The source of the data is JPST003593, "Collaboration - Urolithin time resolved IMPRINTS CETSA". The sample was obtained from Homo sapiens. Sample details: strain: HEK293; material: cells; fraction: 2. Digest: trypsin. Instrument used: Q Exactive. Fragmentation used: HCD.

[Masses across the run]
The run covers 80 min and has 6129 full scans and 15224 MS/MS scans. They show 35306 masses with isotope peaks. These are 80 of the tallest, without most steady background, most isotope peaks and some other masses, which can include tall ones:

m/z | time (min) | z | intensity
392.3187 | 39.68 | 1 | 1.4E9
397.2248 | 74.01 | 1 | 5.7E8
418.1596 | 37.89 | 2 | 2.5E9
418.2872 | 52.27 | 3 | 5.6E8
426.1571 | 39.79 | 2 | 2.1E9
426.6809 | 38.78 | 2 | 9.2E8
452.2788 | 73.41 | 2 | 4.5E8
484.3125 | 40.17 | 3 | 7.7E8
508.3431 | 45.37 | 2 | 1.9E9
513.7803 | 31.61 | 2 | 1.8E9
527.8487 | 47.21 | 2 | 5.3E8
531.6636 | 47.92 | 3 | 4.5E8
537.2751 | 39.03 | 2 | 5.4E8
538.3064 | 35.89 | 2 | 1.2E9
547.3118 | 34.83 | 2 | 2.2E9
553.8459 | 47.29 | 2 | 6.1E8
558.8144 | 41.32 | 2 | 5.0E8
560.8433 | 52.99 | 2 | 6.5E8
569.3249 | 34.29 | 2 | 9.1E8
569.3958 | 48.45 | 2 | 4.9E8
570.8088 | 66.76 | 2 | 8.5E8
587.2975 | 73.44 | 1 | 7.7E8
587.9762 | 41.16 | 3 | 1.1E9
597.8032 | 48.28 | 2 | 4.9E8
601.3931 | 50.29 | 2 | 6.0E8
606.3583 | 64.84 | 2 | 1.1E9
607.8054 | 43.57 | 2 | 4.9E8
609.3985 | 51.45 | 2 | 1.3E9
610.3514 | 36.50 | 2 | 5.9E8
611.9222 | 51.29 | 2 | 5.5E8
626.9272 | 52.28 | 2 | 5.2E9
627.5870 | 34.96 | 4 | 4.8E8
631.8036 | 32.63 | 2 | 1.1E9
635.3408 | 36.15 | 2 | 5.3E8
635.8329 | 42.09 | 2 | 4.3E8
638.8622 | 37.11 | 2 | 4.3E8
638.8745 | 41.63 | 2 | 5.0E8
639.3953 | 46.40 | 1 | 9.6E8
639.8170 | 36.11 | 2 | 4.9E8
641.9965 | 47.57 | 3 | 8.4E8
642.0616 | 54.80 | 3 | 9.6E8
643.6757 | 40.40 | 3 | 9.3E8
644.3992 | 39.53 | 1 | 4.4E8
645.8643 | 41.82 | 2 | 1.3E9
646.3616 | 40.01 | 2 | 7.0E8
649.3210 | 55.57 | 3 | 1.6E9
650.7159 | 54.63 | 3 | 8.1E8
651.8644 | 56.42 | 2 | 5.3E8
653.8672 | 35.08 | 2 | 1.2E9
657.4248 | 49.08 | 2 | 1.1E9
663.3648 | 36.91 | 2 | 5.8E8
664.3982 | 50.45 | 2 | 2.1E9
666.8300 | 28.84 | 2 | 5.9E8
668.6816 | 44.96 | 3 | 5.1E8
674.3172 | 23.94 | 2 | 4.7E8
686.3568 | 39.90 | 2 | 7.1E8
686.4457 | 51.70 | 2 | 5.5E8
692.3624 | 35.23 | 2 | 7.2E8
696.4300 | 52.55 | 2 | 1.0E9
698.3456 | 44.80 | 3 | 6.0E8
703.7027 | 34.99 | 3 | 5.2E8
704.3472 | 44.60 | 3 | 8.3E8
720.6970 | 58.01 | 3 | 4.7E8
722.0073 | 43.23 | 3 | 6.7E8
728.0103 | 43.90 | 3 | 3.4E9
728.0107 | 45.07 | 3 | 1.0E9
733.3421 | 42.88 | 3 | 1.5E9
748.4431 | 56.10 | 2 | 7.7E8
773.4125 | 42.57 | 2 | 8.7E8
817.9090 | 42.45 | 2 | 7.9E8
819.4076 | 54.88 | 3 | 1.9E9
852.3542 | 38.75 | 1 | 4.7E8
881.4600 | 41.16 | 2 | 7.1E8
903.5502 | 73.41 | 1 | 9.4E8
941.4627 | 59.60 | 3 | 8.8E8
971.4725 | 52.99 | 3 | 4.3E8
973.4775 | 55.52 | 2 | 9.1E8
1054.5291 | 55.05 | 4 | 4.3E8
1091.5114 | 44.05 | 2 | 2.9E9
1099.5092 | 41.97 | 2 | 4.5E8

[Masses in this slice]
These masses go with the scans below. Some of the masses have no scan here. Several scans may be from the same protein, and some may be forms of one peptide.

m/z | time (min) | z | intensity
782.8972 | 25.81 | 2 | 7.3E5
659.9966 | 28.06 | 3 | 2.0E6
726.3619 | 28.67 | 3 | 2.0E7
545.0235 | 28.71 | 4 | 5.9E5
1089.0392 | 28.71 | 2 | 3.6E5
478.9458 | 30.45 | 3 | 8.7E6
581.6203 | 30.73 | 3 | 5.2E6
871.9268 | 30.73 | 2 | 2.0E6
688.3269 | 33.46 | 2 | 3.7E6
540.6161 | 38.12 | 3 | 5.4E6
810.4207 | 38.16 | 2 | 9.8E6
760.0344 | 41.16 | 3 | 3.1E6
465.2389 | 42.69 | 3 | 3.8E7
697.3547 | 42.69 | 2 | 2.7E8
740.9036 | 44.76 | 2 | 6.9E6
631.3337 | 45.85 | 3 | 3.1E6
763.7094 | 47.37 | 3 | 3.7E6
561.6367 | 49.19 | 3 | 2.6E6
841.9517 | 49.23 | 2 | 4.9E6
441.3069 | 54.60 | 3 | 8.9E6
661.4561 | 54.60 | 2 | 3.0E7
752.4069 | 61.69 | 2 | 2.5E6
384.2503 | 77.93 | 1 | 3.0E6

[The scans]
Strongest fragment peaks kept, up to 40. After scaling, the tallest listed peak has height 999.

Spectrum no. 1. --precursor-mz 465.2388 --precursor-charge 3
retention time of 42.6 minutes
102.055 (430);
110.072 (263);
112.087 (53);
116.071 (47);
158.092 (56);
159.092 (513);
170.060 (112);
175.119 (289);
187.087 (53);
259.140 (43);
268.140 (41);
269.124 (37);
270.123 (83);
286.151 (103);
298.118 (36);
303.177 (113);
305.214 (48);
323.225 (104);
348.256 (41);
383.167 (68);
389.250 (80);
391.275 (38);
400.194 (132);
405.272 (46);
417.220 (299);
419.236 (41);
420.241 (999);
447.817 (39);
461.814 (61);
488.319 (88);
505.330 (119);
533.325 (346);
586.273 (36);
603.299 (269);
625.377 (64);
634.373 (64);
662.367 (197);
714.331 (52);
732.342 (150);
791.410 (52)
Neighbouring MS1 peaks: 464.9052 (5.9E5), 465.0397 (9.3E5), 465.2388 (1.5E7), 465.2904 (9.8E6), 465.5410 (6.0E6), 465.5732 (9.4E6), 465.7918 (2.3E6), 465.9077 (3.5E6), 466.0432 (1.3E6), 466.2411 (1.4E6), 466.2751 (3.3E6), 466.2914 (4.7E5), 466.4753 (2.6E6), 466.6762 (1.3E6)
Possible peptides:
* [+304.2071]-DLEEWNQR: 99%
Fragment assignments:
- y1, 175.119
- y2, 303.177
- y3, 417.220
- y4, 603.299
- y5, 732.342
- b1, 420.241
- b2, 533.325
- b3, 662.367
- b4, 791.410
- y1-NH3, 158.092
- y2-NH3, 286.151
- y3-NH3, 400.194
- y4-NH3, 586.273
- y5-H2O, 714.331
- a2, 505.330
- a3, 634.373
- imm(E), 102.055
- imm(R-NH3), 112.087
- imm(W), 159.092
- intact tag, 305.214

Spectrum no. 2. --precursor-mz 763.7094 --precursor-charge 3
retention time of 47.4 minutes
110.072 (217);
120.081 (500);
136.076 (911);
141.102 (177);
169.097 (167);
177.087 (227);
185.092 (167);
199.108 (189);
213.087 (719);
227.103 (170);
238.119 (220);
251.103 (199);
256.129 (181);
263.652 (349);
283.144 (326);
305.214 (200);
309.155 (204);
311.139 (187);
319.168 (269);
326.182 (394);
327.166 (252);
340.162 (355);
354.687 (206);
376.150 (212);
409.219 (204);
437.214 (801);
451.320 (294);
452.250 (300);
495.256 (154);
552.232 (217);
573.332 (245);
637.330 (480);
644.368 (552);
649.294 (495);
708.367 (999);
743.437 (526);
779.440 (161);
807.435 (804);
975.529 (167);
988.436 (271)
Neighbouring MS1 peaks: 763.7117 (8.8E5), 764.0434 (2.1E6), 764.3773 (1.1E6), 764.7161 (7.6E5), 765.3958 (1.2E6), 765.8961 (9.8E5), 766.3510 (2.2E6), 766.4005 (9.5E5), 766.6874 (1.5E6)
Possible peptides:
* [+304.2071]-M[+15.9949]GQAVPAPTGAPPGGQPDYSA: 90%
Fragment assignments:
- y2, 177.087
- y5, 552.232
- y10, 988.436
- b1, 452.250
- b3, 637.330
- b4, 708.367
- b5, 807.435
- b7, 975.529
- b3-CH4SO, 573.332
- b4-CH4SO, 644.368
- b5-CH4SO, 743.437
- a5, 779.440
- int(PTG-H2O), 238.119
- int(PTG), 256.129
- int(PPGG), 309.155
- int(APTG), 327.166
- int(PGGQ), 340.162
- int(PDY), 376.150
- int(PPGGQ), 437.214
- int(PAPTGA), 495.256
- imm(Y), 136.076
- intact tag, 305.214

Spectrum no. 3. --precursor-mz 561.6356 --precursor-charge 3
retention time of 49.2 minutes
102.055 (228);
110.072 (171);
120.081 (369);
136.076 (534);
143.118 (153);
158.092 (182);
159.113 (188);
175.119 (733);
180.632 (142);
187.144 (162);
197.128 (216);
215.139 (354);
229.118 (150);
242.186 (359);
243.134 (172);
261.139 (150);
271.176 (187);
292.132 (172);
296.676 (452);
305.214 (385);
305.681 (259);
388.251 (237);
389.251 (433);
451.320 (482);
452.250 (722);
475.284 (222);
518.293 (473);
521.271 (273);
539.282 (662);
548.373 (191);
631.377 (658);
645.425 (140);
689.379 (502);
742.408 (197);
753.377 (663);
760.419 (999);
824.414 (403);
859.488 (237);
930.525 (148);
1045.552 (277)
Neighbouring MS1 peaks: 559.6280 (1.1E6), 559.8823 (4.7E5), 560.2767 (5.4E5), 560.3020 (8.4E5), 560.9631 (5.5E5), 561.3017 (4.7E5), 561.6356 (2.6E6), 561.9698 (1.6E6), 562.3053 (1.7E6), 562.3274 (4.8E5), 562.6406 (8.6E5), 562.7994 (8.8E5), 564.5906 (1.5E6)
Possible peptides:
* [+304.2071]-M[+15.9949]SVDAVEIETLR: 99%
Fragment assignments:
- y1, 175.119
- y3, 389.251
- y4, 518.293
- y5, 631.377
- y6, 760.419
- y7, 859.488
- y8, 930.525
- y9, 1045.552
- b1, 452.250
- b2, 539.282
- b4, 753.377
- b5, 824.414
- y1-NH3, 158.092
- y2-NH3, 271.176
- y6-H2O, 742.408
- b2-CH4SO, 475.284
- b2-H2O, 521.271
- b4-CH4SO, 689.379
- int(TL-CO), 187.144
- int(TL-H2O), 197.128
- int(TL), 215.139
- int(VE), 229.118
- int(EI), 243.134
- imm(E), 102.055
- intact tag, 305.214

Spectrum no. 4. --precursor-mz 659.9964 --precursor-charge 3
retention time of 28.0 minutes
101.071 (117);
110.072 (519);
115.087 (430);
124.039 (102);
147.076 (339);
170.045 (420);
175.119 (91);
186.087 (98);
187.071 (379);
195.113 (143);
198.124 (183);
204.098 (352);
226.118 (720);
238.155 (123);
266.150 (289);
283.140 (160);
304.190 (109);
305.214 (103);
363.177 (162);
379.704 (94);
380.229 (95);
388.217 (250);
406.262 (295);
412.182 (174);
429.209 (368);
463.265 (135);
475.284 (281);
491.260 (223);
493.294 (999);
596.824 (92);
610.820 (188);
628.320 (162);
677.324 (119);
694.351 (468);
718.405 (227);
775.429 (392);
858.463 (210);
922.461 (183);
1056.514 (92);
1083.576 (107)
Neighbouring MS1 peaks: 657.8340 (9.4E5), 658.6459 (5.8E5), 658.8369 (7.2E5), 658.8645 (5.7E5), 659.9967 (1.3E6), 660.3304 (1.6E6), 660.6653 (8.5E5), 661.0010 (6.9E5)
Possible peptides:
* [+304.2071]-TSPQGM[+15.9949]PQHPPAPQGQ: 99%
Fragment assignments:
- y1, 147.076
- y2, 204.098
- y4, 429.209
- y7, 694.351
- y10, 1056.514
- b1, 406.262
- b2, 493.294
- b4, 718.405
- b5, 775.429
- b6, 922.461
- y2-H2O, 186.087
- y2-NH3, 187.071
- y4-NH3, 412.182
- y7-NH3, 677.324
- b2-H2O, 475.284
- b6-CH4SO, 858.463
- b8-CH4SO, 1083.576
- int(PP), 195.113
- int(PQ-CO), 198.124
- int(PQ), 226.118
- int(PPA), 266.150
- int(PQG), 283.140
- int(PQH), 363.177
- int(PPAPQ), 491.260
- int(PQHPPA), 628.320
- imm(Q), 101.071
- imm(H), 110.072
- intact tag, 305.214

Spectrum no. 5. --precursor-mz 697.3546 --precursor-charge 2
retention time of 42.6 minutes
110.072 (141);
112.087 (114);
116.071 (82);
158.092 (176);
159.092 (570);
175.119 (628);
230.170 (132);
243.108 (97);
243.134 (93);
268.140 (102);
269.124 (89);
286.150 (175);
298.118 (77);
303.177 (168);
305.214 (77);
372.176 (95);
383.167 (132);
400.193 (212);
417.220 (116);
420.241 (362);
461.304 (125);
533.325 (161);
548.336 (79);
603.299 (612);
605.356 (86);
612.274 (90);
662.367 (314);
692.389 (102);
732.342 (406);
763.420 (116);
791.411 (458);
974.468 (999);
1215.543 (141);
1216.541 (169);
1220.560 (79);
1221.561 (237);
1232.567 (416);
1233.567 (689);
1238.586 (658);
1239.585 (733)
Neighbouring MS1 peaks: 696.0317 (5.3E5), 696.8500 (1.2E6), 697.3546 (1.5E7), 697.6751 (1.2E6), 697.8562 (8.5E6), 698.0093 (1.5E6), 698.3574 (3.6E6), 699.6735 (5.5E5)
The same neutral mass as scan 1, at another charge and at about the same time. The peaks in common include scan 1's b2, b3, b4, y1, y2, y3, y4 and y5.
Possible peptides:
* [+304.2071]-DLEEWNQR: 99%
Fragment assignments:
- y1, 175.119
- y2, 303.177
- y3, 417.220
- y4, 603.299
- y5, 732.342
- y7, 974.468
- b1, 420.241
- b2, 533.325
- b3, 662.367
- b4, 791.411
- y1-NH3, 158.092
- y2-NH3, 286.150
- y3-NH3, 400.193
- a4, 763.420
- int(NQ), 243.108
- int(LE), 243.134
- int(LEE), 372.176
- imm(R-NH3), 112.087
- imm(W), 159.092
- intact tag, 305.214

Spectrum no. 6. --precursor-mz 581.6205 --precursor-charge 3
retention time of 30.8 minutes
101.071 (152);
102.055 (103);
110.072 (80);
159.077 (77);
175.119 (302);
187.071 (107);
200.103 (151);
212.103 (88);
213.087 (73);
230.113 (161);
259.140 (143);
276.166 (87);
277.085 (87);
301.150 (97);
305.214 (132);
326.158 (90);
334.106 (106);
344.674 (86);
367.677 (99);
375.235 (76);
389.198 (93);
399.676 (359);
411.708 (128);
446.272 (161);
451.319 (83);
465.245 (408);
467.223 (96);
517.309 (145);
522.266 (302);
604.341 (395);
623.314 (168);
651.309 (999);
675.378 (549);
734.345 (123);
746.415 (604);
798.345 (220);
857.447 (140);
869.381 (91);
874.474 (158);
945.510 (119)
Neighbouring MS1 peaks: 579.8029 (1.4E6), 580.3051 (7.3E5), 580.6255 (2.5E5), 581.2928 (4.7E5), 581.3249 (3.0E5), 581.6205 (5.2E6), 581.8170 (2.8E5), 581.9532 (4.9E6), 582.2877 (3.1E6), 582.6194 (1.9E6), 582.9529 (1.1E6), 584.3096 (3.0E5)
Possible peptides:
* [+304.2071]-C[+57.0215]GEM[+15.9949]AQAASAAVTR: 99%
Fragment assignments:
- y1, 175.119
- y2, 276.166
- y3, 375.235
- y4, 446.272
- y5, 517.309
- y6, 604.341
- y7, 675.378
- y8, 746.415
- y9, 874.474
- y10, 945.510
- b1, 465.245
- b2, 522.266
- b3, 651.309
- b4, 798.345
- b5, 869.381
- y2-NH3, 259.140
- y9-NH3, 857.447
- b4-CH4SO, 734.345
- a3, 623.314
- int(AS), 159.077
- int(GE), 187.071
- int(AQ), 200.103
- int(AAS-H2O), 212.103
- int(AAS), 230.113
- int(EM[+15.9949]), 277.085
- int(AASA), 301.150
- int(GEM[+15.9949]), 334.106
- imm(Q), 101.071
- imm(E), 102.055
- intact tag, 305.214

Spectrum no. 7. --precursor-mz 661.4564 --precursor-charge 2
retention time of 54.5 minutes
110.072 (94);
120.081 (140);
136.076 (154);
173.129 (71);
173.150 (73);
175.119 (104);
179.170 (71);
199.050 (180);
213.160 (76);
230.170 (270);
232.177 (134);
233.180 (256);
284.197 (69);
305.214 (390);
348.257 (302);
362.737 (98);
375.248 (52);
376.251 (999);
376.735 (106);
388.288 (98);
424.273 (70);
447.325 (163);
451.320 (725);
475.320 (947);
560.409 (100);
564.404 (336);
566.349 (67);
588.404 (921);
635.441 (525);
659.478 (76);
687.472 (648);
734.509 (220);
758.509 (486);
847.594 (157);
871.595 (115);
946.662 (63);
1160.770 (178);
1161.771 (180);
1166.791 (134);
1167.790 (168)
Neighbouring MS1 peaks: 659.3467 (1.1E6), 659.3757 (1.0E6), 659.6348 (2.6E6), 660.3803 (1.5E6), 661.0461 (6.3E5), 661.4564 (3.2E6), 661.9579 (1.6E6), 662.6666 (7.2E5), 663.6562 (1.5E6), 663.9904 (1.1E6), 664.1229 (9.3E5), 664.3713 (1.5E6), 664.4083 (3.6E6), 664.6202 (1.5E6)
Possible peptides:
* [+304.2071]-AVLVALK[+304.2071]: 99%
Fragment assignments:
- y1, 451.320
- y2, 564.404
- y3, 635.441
- y4, 734.509
- y5, 847.594
- y6, 946.662
- b1, 376.251
- b2, 475.320
- b3, 588.404
- b4, 687.472
- b5, 758.509
- b6, 871.595
- a1, 348.257
- a2, 447.325
- a3, 560.409
- a4, 659.478
- int(VL), 213.160
- int(LVA), 284.197
- intact tag, 305.214

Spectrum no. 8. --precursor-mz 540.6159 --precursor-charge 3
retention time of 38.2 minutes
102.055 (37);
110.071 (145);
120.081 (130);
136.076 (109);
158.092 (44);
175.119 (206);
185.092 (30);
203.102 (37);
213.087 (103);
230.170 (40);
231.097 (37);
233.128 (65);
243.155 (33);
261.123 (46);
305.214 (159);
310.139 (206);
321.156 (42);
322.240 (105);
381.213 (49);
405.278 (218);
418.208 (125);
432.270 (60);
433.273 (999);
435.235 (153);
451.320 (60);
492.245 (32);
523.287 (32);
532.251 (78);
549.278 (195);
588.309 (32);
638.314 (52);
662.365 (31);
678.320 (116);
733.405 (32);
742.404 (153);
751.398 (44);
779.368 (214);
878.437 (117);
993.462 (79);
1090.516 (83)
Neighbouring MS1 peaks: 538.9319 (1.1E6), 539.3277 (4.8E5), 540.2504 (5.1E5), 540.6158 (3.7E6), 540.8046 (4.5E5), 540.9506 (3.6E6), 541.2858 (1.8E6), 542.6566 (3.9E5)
Possible peptides:
* [+304.2071]-QPPDVTENPYR: 99%
Fragment assignments:
- y1, 175.119
- y3, 435.235
- y4, 549.278
- y5, 678.320
- y6, 779.368
- y7, 878.437
- y8, 993.462
- y9, 1090.516
- b1, 433.273
- b4, 742.404
- y1-NH3, 158.092
- y2-NH3, 321.156
- y3-NH3, 418.208
- y4-NH3, 532.251
- a1, 405.278
- int(PD-CO), 185.092
- int(TE-CO), 203.102
- int(PD), 213.087
- int(TE), 231.097
- int(PY-CO), 233.128
- int(PY), 261.123
- int(PPD), 310.139
- imm(E), 102.055
- imm(Y), 136.076
- intact tag, 305.214

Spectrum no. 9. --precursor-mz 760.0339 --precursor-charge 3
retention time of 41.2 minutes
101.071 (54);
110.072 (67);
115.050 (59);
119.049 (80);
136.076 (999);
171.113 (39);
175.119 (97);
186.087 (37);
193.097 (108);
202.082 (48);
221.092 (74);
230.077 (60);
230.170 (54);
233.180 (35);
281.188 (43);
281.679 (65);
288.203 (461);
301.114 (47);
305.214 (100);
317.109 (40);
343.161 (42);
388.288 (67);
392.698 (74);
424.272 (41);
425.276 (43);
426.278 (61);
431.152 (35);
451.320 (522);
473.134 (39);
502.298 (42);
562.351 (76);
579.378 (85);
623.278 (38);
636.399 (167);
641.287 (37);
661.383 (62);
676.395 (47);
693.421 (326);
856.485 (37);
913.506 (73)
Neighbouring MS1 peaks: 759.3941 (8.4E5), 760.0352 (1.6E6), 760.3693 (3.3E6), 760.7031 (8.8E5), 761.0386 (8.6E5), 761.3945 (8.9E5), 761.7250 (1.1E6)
Possible peptides:
* IGGDAGTSLNSNDYGYGGQK[+304.2071]: 90%
Fragment assignments:
- y1, 451.320
- y2, 579.378
- y3, 636.399
- y4, 693.421
- y5, 856.485
- y6, 913.506
- b2, 171.113
- b4, 343.161
- y2-NH3, 562.351
- y2-NH3^2, 281.679
- y4-NH3, 676.395
- b8-H2O, 641.287
- int(GG), 115.050
- int(GQ), 186.087
- int(YG-CO), 193.097
- int(NS), 202.082
- int(YG), 221.092
- int(ND), 230.077
- int(GGDA), 301.114
- int(SND), 317.109
- int(NSND), 431.152
- imm(Q), 101.071
- imm(Y), 136.076
- intact tag, 305.214

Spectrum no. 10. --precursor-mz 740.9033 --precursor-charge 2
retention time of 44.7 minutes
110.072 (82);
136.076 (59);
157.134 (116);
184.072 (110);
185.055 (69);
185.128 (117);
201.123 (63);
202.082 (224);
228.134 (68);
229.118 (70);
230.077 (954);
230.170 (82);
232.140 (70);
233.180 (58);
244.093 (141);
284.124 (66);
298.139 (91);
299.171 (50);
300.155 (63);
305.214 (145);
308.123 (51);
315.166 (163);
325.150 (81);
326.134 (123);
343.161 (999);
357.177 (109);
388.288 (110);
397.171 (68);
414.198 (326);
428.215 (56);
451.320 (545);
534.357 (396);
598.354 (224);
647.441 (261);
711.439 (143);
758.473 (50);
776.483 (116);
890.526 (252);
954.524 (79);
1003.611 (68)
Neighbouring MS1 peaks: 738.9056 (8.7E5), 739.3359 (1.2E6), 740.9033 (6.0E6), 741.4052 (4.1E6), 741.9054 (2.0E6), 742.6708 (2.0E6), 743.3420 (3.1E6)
Possible peptides:
* NDIAINELM[+15.9949]K[+304.2071]: 99%
Fragment assignments:
- y1, 451.320
- y2, 598.354
- y3, 711.439
- y5, 954.524
- b2, 230.077
- b3, 343.161
- b4, 414.198
- y2-CH4SO, 534.357
- y3-CH4SO, 647.441
- y4-CH4SO, 776.483
- y5-CH4SO, 890.526
- y6-CH4SO, 1003.611
- b3-H2O, 325.150
- b3-NH3, 326.134
- b4-NH3, 397.171
- a2, 202.082
- a3, 315.166
- int(IA-CO), 157.134
- int(IA), 185.128
- int(DI-CO), 201.123
- int(IN), 228.134
- int(DI), 229.118
- int(NE), 244.093
- int(AIN), 299.171
- int(DIA), 300.155
- int(INE), 357.177
- int(AINE), 428.215
- intact tag, 305.214

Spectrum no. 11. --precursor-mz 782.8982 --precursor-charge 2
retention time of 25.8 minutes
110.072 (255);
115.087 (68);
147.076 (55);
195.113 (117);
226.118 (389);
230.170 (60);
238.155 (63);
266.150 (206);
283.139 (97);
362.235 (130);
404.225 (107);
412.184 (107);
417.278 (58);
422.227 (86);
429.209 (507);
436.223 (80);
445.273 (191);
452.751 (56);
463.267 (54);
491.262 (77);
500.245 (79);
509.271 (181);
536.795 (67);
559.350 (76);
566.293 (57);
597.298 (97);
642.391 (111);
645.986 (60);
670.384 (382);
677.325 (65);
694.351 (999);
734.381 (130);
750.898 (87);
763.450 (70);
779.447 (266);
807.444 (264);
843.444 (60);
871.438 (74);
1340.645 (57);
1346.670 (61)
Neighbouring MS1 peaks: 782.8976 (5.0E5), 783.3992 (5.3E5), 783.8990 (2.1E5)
Relative to scan 4, the neutral mass is about 413.19 Da lighter. Recurring here: scan 4's y1, y4 and y7. Moved by the same mass: scan 4's b5 to 362.235 (b1 here), b6 to 509.271 (b2 here).
Possible peptides:
* [+304.2071]-GM[+15.9949]PQHPPAPQGQ: 99%
Fragment assignments:
- y1, 147.076
- y4, 429.209
- y5, 500.245
- y6, 597.298
- y7, 694.351
- b1, 362.235
- b2, 509.271
- b4, 734.381
- b5, 871.438
- y4-NH3, 412.184
- y7-NH3, 677.325
- b2-CH4SO, 445.273
- b2-H2O, 491.262
- b4-CH4SO, 670.384
- b5-CH4SO, 807.444
- a5, 843.444
- precursor-CH4SO^2, 750.898
- int(PP), 195.113
- int(PQ), 226.118
- int(PPA), 266.150
- int(PQG), 283.139
- imm(H), 110.072

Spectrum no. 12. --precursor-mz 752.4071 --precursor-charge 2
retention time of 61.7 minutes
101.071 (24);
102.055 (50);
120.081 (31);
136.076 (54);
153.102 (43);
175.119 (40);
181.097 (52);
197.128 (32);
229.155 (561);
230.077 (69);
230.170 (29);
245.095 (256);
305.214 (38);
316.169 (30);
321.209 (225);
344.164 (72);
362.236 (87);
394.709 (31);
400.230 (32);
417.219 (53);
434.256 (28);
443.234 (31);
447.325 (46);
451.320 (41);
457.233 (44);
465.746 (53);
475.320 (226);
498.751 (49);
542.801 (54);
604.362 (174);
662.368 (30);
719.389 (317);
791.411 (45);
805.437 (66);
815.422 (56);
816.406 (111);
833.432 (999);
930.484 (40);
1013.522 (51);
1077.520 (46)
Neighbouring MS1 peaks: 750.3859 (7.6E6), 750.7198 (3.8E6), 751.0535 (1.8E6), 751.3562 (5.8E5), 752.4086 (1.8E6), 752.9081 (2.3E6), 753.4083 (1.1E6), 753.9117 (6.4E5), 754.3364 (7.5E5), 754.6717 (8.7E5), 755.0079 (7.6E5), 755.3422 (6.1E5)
Possible peptides:
* [+304.2071]-GIEDNPM[+15.9949]VVPL: 99%
Fragment assignments:
- y2, 229.155
- b1, 362.236
- b2, 475.320
- b3, 604.362
- b4, 719.389
- b5, 833.432
- b6, 930.484
- b7, 1077.520
- b5-H2O, 815.422
- b5-NH3, 816.406
- b7-CH4SO, 1013.522
- a2, 447.325
- a5, 805.437
- int(VP), 197.128
- int(DN), 230.077
- int(PM[+15.9949]), 245.095
- int(PM[+15.9949]V), 344.164
- int(PM[+15.9949]VV), 443.234
- imm(E), 102.055
- intact tag, 305.214

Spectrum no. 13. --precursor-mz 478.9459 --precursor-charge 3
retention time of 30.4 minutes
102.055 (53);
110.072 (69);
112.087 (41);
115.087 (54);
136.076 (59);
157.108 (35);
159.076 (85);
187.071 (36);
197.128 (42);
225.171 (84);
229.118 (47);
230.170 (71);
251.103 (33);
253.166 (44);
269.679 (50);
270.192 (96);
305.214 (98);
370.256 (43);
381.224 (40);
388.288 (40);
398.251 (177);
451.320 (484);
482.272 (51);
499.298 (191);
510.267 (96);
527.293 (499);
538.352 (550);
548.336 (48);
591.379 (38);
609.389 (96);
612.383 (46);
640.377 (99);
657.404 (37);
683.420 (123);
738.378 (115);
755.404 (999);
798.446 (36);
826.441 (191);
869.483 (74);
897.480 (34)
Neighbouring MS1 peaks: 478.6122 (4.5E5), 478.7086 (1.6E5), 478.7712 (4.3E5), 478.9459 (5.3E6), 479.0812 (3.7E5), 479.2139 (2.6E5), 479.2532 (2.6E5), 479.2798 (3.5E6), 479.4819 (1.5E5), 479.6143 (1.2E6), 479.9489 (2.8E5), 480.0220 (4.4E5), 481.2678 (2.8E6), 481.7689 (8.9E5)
Possible peptides:
* RLQELDAASK[+304.2071]: 99%
Fragment assignments:
- y1, 451.320
- y2, 538.352
- y2^2, 269.679
- y3, 609.389
- b2, 270.192
- b3, 398.251
- b4, 527.293
- b5, 640.377
- b6, 755.404
- b7, 826.441
- b8, 897.480
- y3-H2O, 591.379
- b2-NH3, 253.166
- b3-NH3, 381.224
- b4-NH3, 510.267
- b6-NH3, 738.378
- a3, 370.256
- a4, 499.298
- a5, 612.383
- a7, 798.446
- a8, 869.483
- int(AS), 159.076
- int(DA), 187.071
- int(LD), 229.118
- imm(E), 102.055
- imm(R-NH3), 112.087
- intact tag, 305.214

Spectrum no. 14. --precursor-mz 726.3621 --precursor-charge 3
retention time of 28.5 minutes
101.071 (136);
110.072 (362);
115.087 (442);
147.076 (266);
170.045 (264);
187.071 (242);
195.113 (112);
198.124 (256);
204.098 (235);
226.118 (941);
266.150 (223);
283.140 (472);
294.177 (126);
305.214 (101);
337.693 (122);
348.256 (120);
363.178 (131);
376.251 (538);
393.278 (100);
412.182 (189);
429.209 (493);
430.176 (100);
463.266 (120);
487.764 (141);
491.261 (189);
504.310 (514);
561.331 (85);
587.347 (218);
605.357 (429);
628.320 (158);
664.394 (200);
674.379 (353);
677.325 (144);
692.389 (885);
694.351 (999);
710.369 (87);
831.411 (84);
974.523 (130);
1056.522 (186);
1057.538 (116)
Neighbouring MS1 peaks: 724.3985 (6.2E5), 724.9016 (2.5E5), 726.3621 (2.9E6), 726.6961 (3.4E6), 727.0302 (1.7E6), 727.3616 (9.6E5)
Compared with scan 4, the neutral mass is about 199.10 Da heavier. Recurring here: that scan's y1, y2, y4, y7 and y10. Moved by the same mass: that scan's b1 to 605.357 (b3 here), b2 to 692.389 (b4 here), b5 to 974.523 (b7 here).
Possible peptides:
* [+304.2071]-AQTSPQGM[+15.9949]PQHPPAPQGQ: 99%
Fragment assignments:
- y1, 147.076
- y2, 204.098
- y4, 429.209
- y7, 694.351
- y8, 831.411
- y10, 1056.522
- b1, 376.251
- b2, 504.310
- b3, 605.357
- b4, 692.389
- b7, 974.523
- y2-NH3, 187.071
- y4-NH3, 412.182
- y7-NH3, 677.325
- b3-H2O, 587.347
- b4-H2O, 674.379
- a1, 348.256
- a4, 664.394
- int(PP), 195.113
- int(PQ-CO), 198.124
- int(PQ), 226.118
- int(PPA), 266.150
- int(PQG), 283.140
- int(PQH), 363.178
- int(PQGM[+15.9949]), 430.176
- int(PPAPQ), 491.261
- int(PQHPPA), 628.320
- imm(Q), 101.071
- imm(H), 110.072
- intact tag, 305.214

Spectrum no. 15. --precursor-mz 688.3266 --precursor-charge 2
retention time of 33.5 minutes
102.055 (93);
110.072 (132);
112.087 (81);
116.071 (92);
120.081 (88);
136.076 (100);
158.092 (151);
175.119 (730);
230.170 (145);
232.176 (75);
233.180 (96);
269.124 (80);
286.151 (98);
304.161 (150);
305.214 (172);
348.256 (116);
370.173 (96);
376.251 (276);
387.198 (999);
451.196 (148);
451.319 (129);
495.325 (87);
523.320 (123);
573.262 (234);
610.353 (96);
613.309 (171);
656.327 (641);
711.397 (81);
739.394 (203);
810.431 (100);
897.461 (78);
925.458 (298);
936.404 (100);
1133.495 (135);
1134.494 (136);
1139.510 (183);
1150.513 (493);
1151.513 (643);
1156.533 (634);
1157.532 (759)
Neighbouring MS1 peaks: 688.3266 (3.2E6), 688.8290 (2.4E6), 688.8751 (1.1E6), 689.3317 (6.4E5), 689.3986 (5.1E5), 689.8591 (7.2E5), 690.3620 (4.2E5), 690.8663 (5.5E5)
Possible peptides:
* [+304.2071]-AFSEADM[+15.9949]ER: 99%
Fragment assignments:
- y1, 175.119
- y2, 304.161
- y3, 451.196
- b1, 376.251
- b2, 523.320
- b3, 610.353
- b4, 739.394
- b5, 810.431
- b6, 925.458
- y1-NH3, 158.092
- y2-H2O, 286.151
- y3-CH4SO, 387.198
- y5-CH4SO, 573.262
- y8-CH4SO, 936.404
- a1, 348.256
- a2, 495.325
- a4, 711.397
- a6, 897.461
- precursor-CH4SO^2, 656.327
- imm(E), 102.055
- imm(R-NH3), 112.087
- imm(F), 120.081
- intact tag, 305.214

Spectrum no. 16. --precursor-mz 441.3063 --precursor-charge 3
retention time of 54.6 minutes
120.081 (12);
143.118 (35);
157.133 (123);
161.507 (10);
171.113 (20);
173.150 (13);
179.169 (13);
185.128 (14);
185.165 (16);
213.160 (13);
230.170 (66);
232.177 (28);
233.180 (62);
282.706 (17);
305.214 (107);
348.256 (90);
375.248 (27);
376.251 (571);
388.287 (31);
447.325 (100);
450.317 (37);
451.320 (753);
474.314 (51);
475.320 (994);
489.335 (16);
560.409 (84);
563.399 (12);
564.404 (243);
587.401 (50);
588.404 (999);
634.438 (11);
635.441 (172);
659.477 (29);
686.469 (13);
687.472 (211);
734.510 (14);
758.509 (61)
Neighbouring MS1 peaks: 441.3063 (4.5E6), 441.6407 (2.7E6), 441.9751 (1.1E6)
Same neutral mass as scan 7, in a different charge state and at about the same time. The peaks in common include that scan's b2, b3, b4, b5, y1, y2, y3 and y4.
Possible peptides:
* [+304.2071]-AVLVALK[+304.2071]: 98%
Fragment assignments:
- y1, 451.320
- y2, 564.404
- y2^2, 282.706
- y3, 635.441
- y4, 734.510
- b1, 376.251
- b2, 475.320
- b3, 588.404
- b4, 687.472
- b5, 758.509
- a1, 348.256
- a2, 447.325
- a3, 560.409
- a4, 659.477
- int(VA-CO), 143.118
- int(AL-CO), 157.133
- int(VA), 171.113
- int(AL), 185.128
- int(VL-CO), 185.165
- int(VL), 213.160
- intact tag, 305.214

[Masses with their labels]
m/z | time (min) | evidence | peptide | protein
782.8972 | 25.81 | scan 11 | [+304.2071]-GM[+15.9949]PQHPPAPQGQ | FUBP1
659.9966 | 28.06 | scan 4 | [+304.2071]-TSPQGM[+15.9949]PQHPPAPQGQ | FUBP1
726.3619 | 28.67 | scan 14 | [+304.2071]-AQTSPQGM[+15.9949]PQHPPAPQGQ | FUBP1
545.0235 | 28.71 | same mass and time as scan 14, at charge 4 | [+304.2071]-AQTSPQGM[+15.9949]PQHPPAPQGQ | FUBP1
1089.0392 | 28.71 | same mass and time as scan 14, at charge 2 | [+304.2071]-AQTSPQGM[+15.9949]PQHPPAPQGQ | FUBP1
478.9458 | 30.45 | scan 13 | RLQELDAASK[+304.2071] | CLTB
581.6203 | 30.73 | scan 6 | [+304.2071]-C[+57.0215]GEM[+15.9949]AQAASAAVTR | VARS1
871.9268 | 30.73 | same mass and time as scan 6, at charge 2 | [+304.2071]-C[+57.0215]GEM[+15.9949]AQAASAAVTR | VARS1
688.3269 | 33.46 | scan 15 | [+304.2071]-AFSEADM[+15.9949]ER | UBXN1
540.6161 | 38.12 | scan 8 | [+304.2071]-QPPDVTENPYR | CWF19L1
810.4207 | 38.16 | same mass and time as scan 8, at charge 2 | [+304.2071]-QPPDVTENPYR | CWF19L1
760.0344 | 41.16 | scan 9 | IGGDAGTSLNSNDYGYGGQK[+304.2071] | FUBP1
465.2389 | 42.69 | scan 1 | [+304.2071]-DLEEWNQR | CLTB
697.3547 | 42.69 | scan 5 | [+304.2071]-DLEEWNQR | CLTB
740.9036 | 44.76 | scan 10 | NDIAINELM[+15.9949]K[+304.2071] | PSMD7
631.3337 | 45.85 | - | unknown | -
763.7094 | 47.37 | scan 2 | [+304.2071]-M[+15.9949]GQAVPAPTGAPPGGQPDYSA | FUBP1
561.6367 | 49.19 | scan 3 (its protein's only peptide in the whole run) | [+304.2071]-M[+15.9949]SVDAVEIETLR | GTF2I (rests on one peptide)
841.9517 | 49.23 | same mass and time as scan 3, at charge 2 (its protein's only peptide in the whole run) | [+304.2071]-M[+15.9949]SVDAVEIETLR | GTF2I (rests on one peptide)
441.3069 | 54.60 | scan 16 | [+304.2071]-AVLVALK[+304.2071] | VARS1 (or a close relative)
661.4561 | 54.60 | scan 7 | [+304.2071]-AVLVALK[+304.2071] | VARS1 (or a close relative)
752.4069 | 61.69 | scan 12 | [+304.2071]-GIEDNPM[+15.9949]VVPL | VARS1
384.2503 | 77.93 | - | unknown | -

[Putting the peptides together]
- Scans 1, 5 and 13: 2 peptides of Clathrin light chain B (CLTB, P09497). These scans cover residues 113-122 and 135-142 of its 229 residues.
- Scans 2, 4, 9, 11 and 14: 5 peptides of Far upstream element-binding protein 1 (FUBP1, Q96AE4). These scans cover residues 45-64, 593-613 and 627-644 of its 644 residues.
- Scans 6, 7, 12 and 16: 3 peptides of Valine--tRNA ligase (VARS1, P26640). These scans cover residues 639-645, 652-662 and 682-695 of its 1264 residues. 1 of the peptides could also come from a close relative.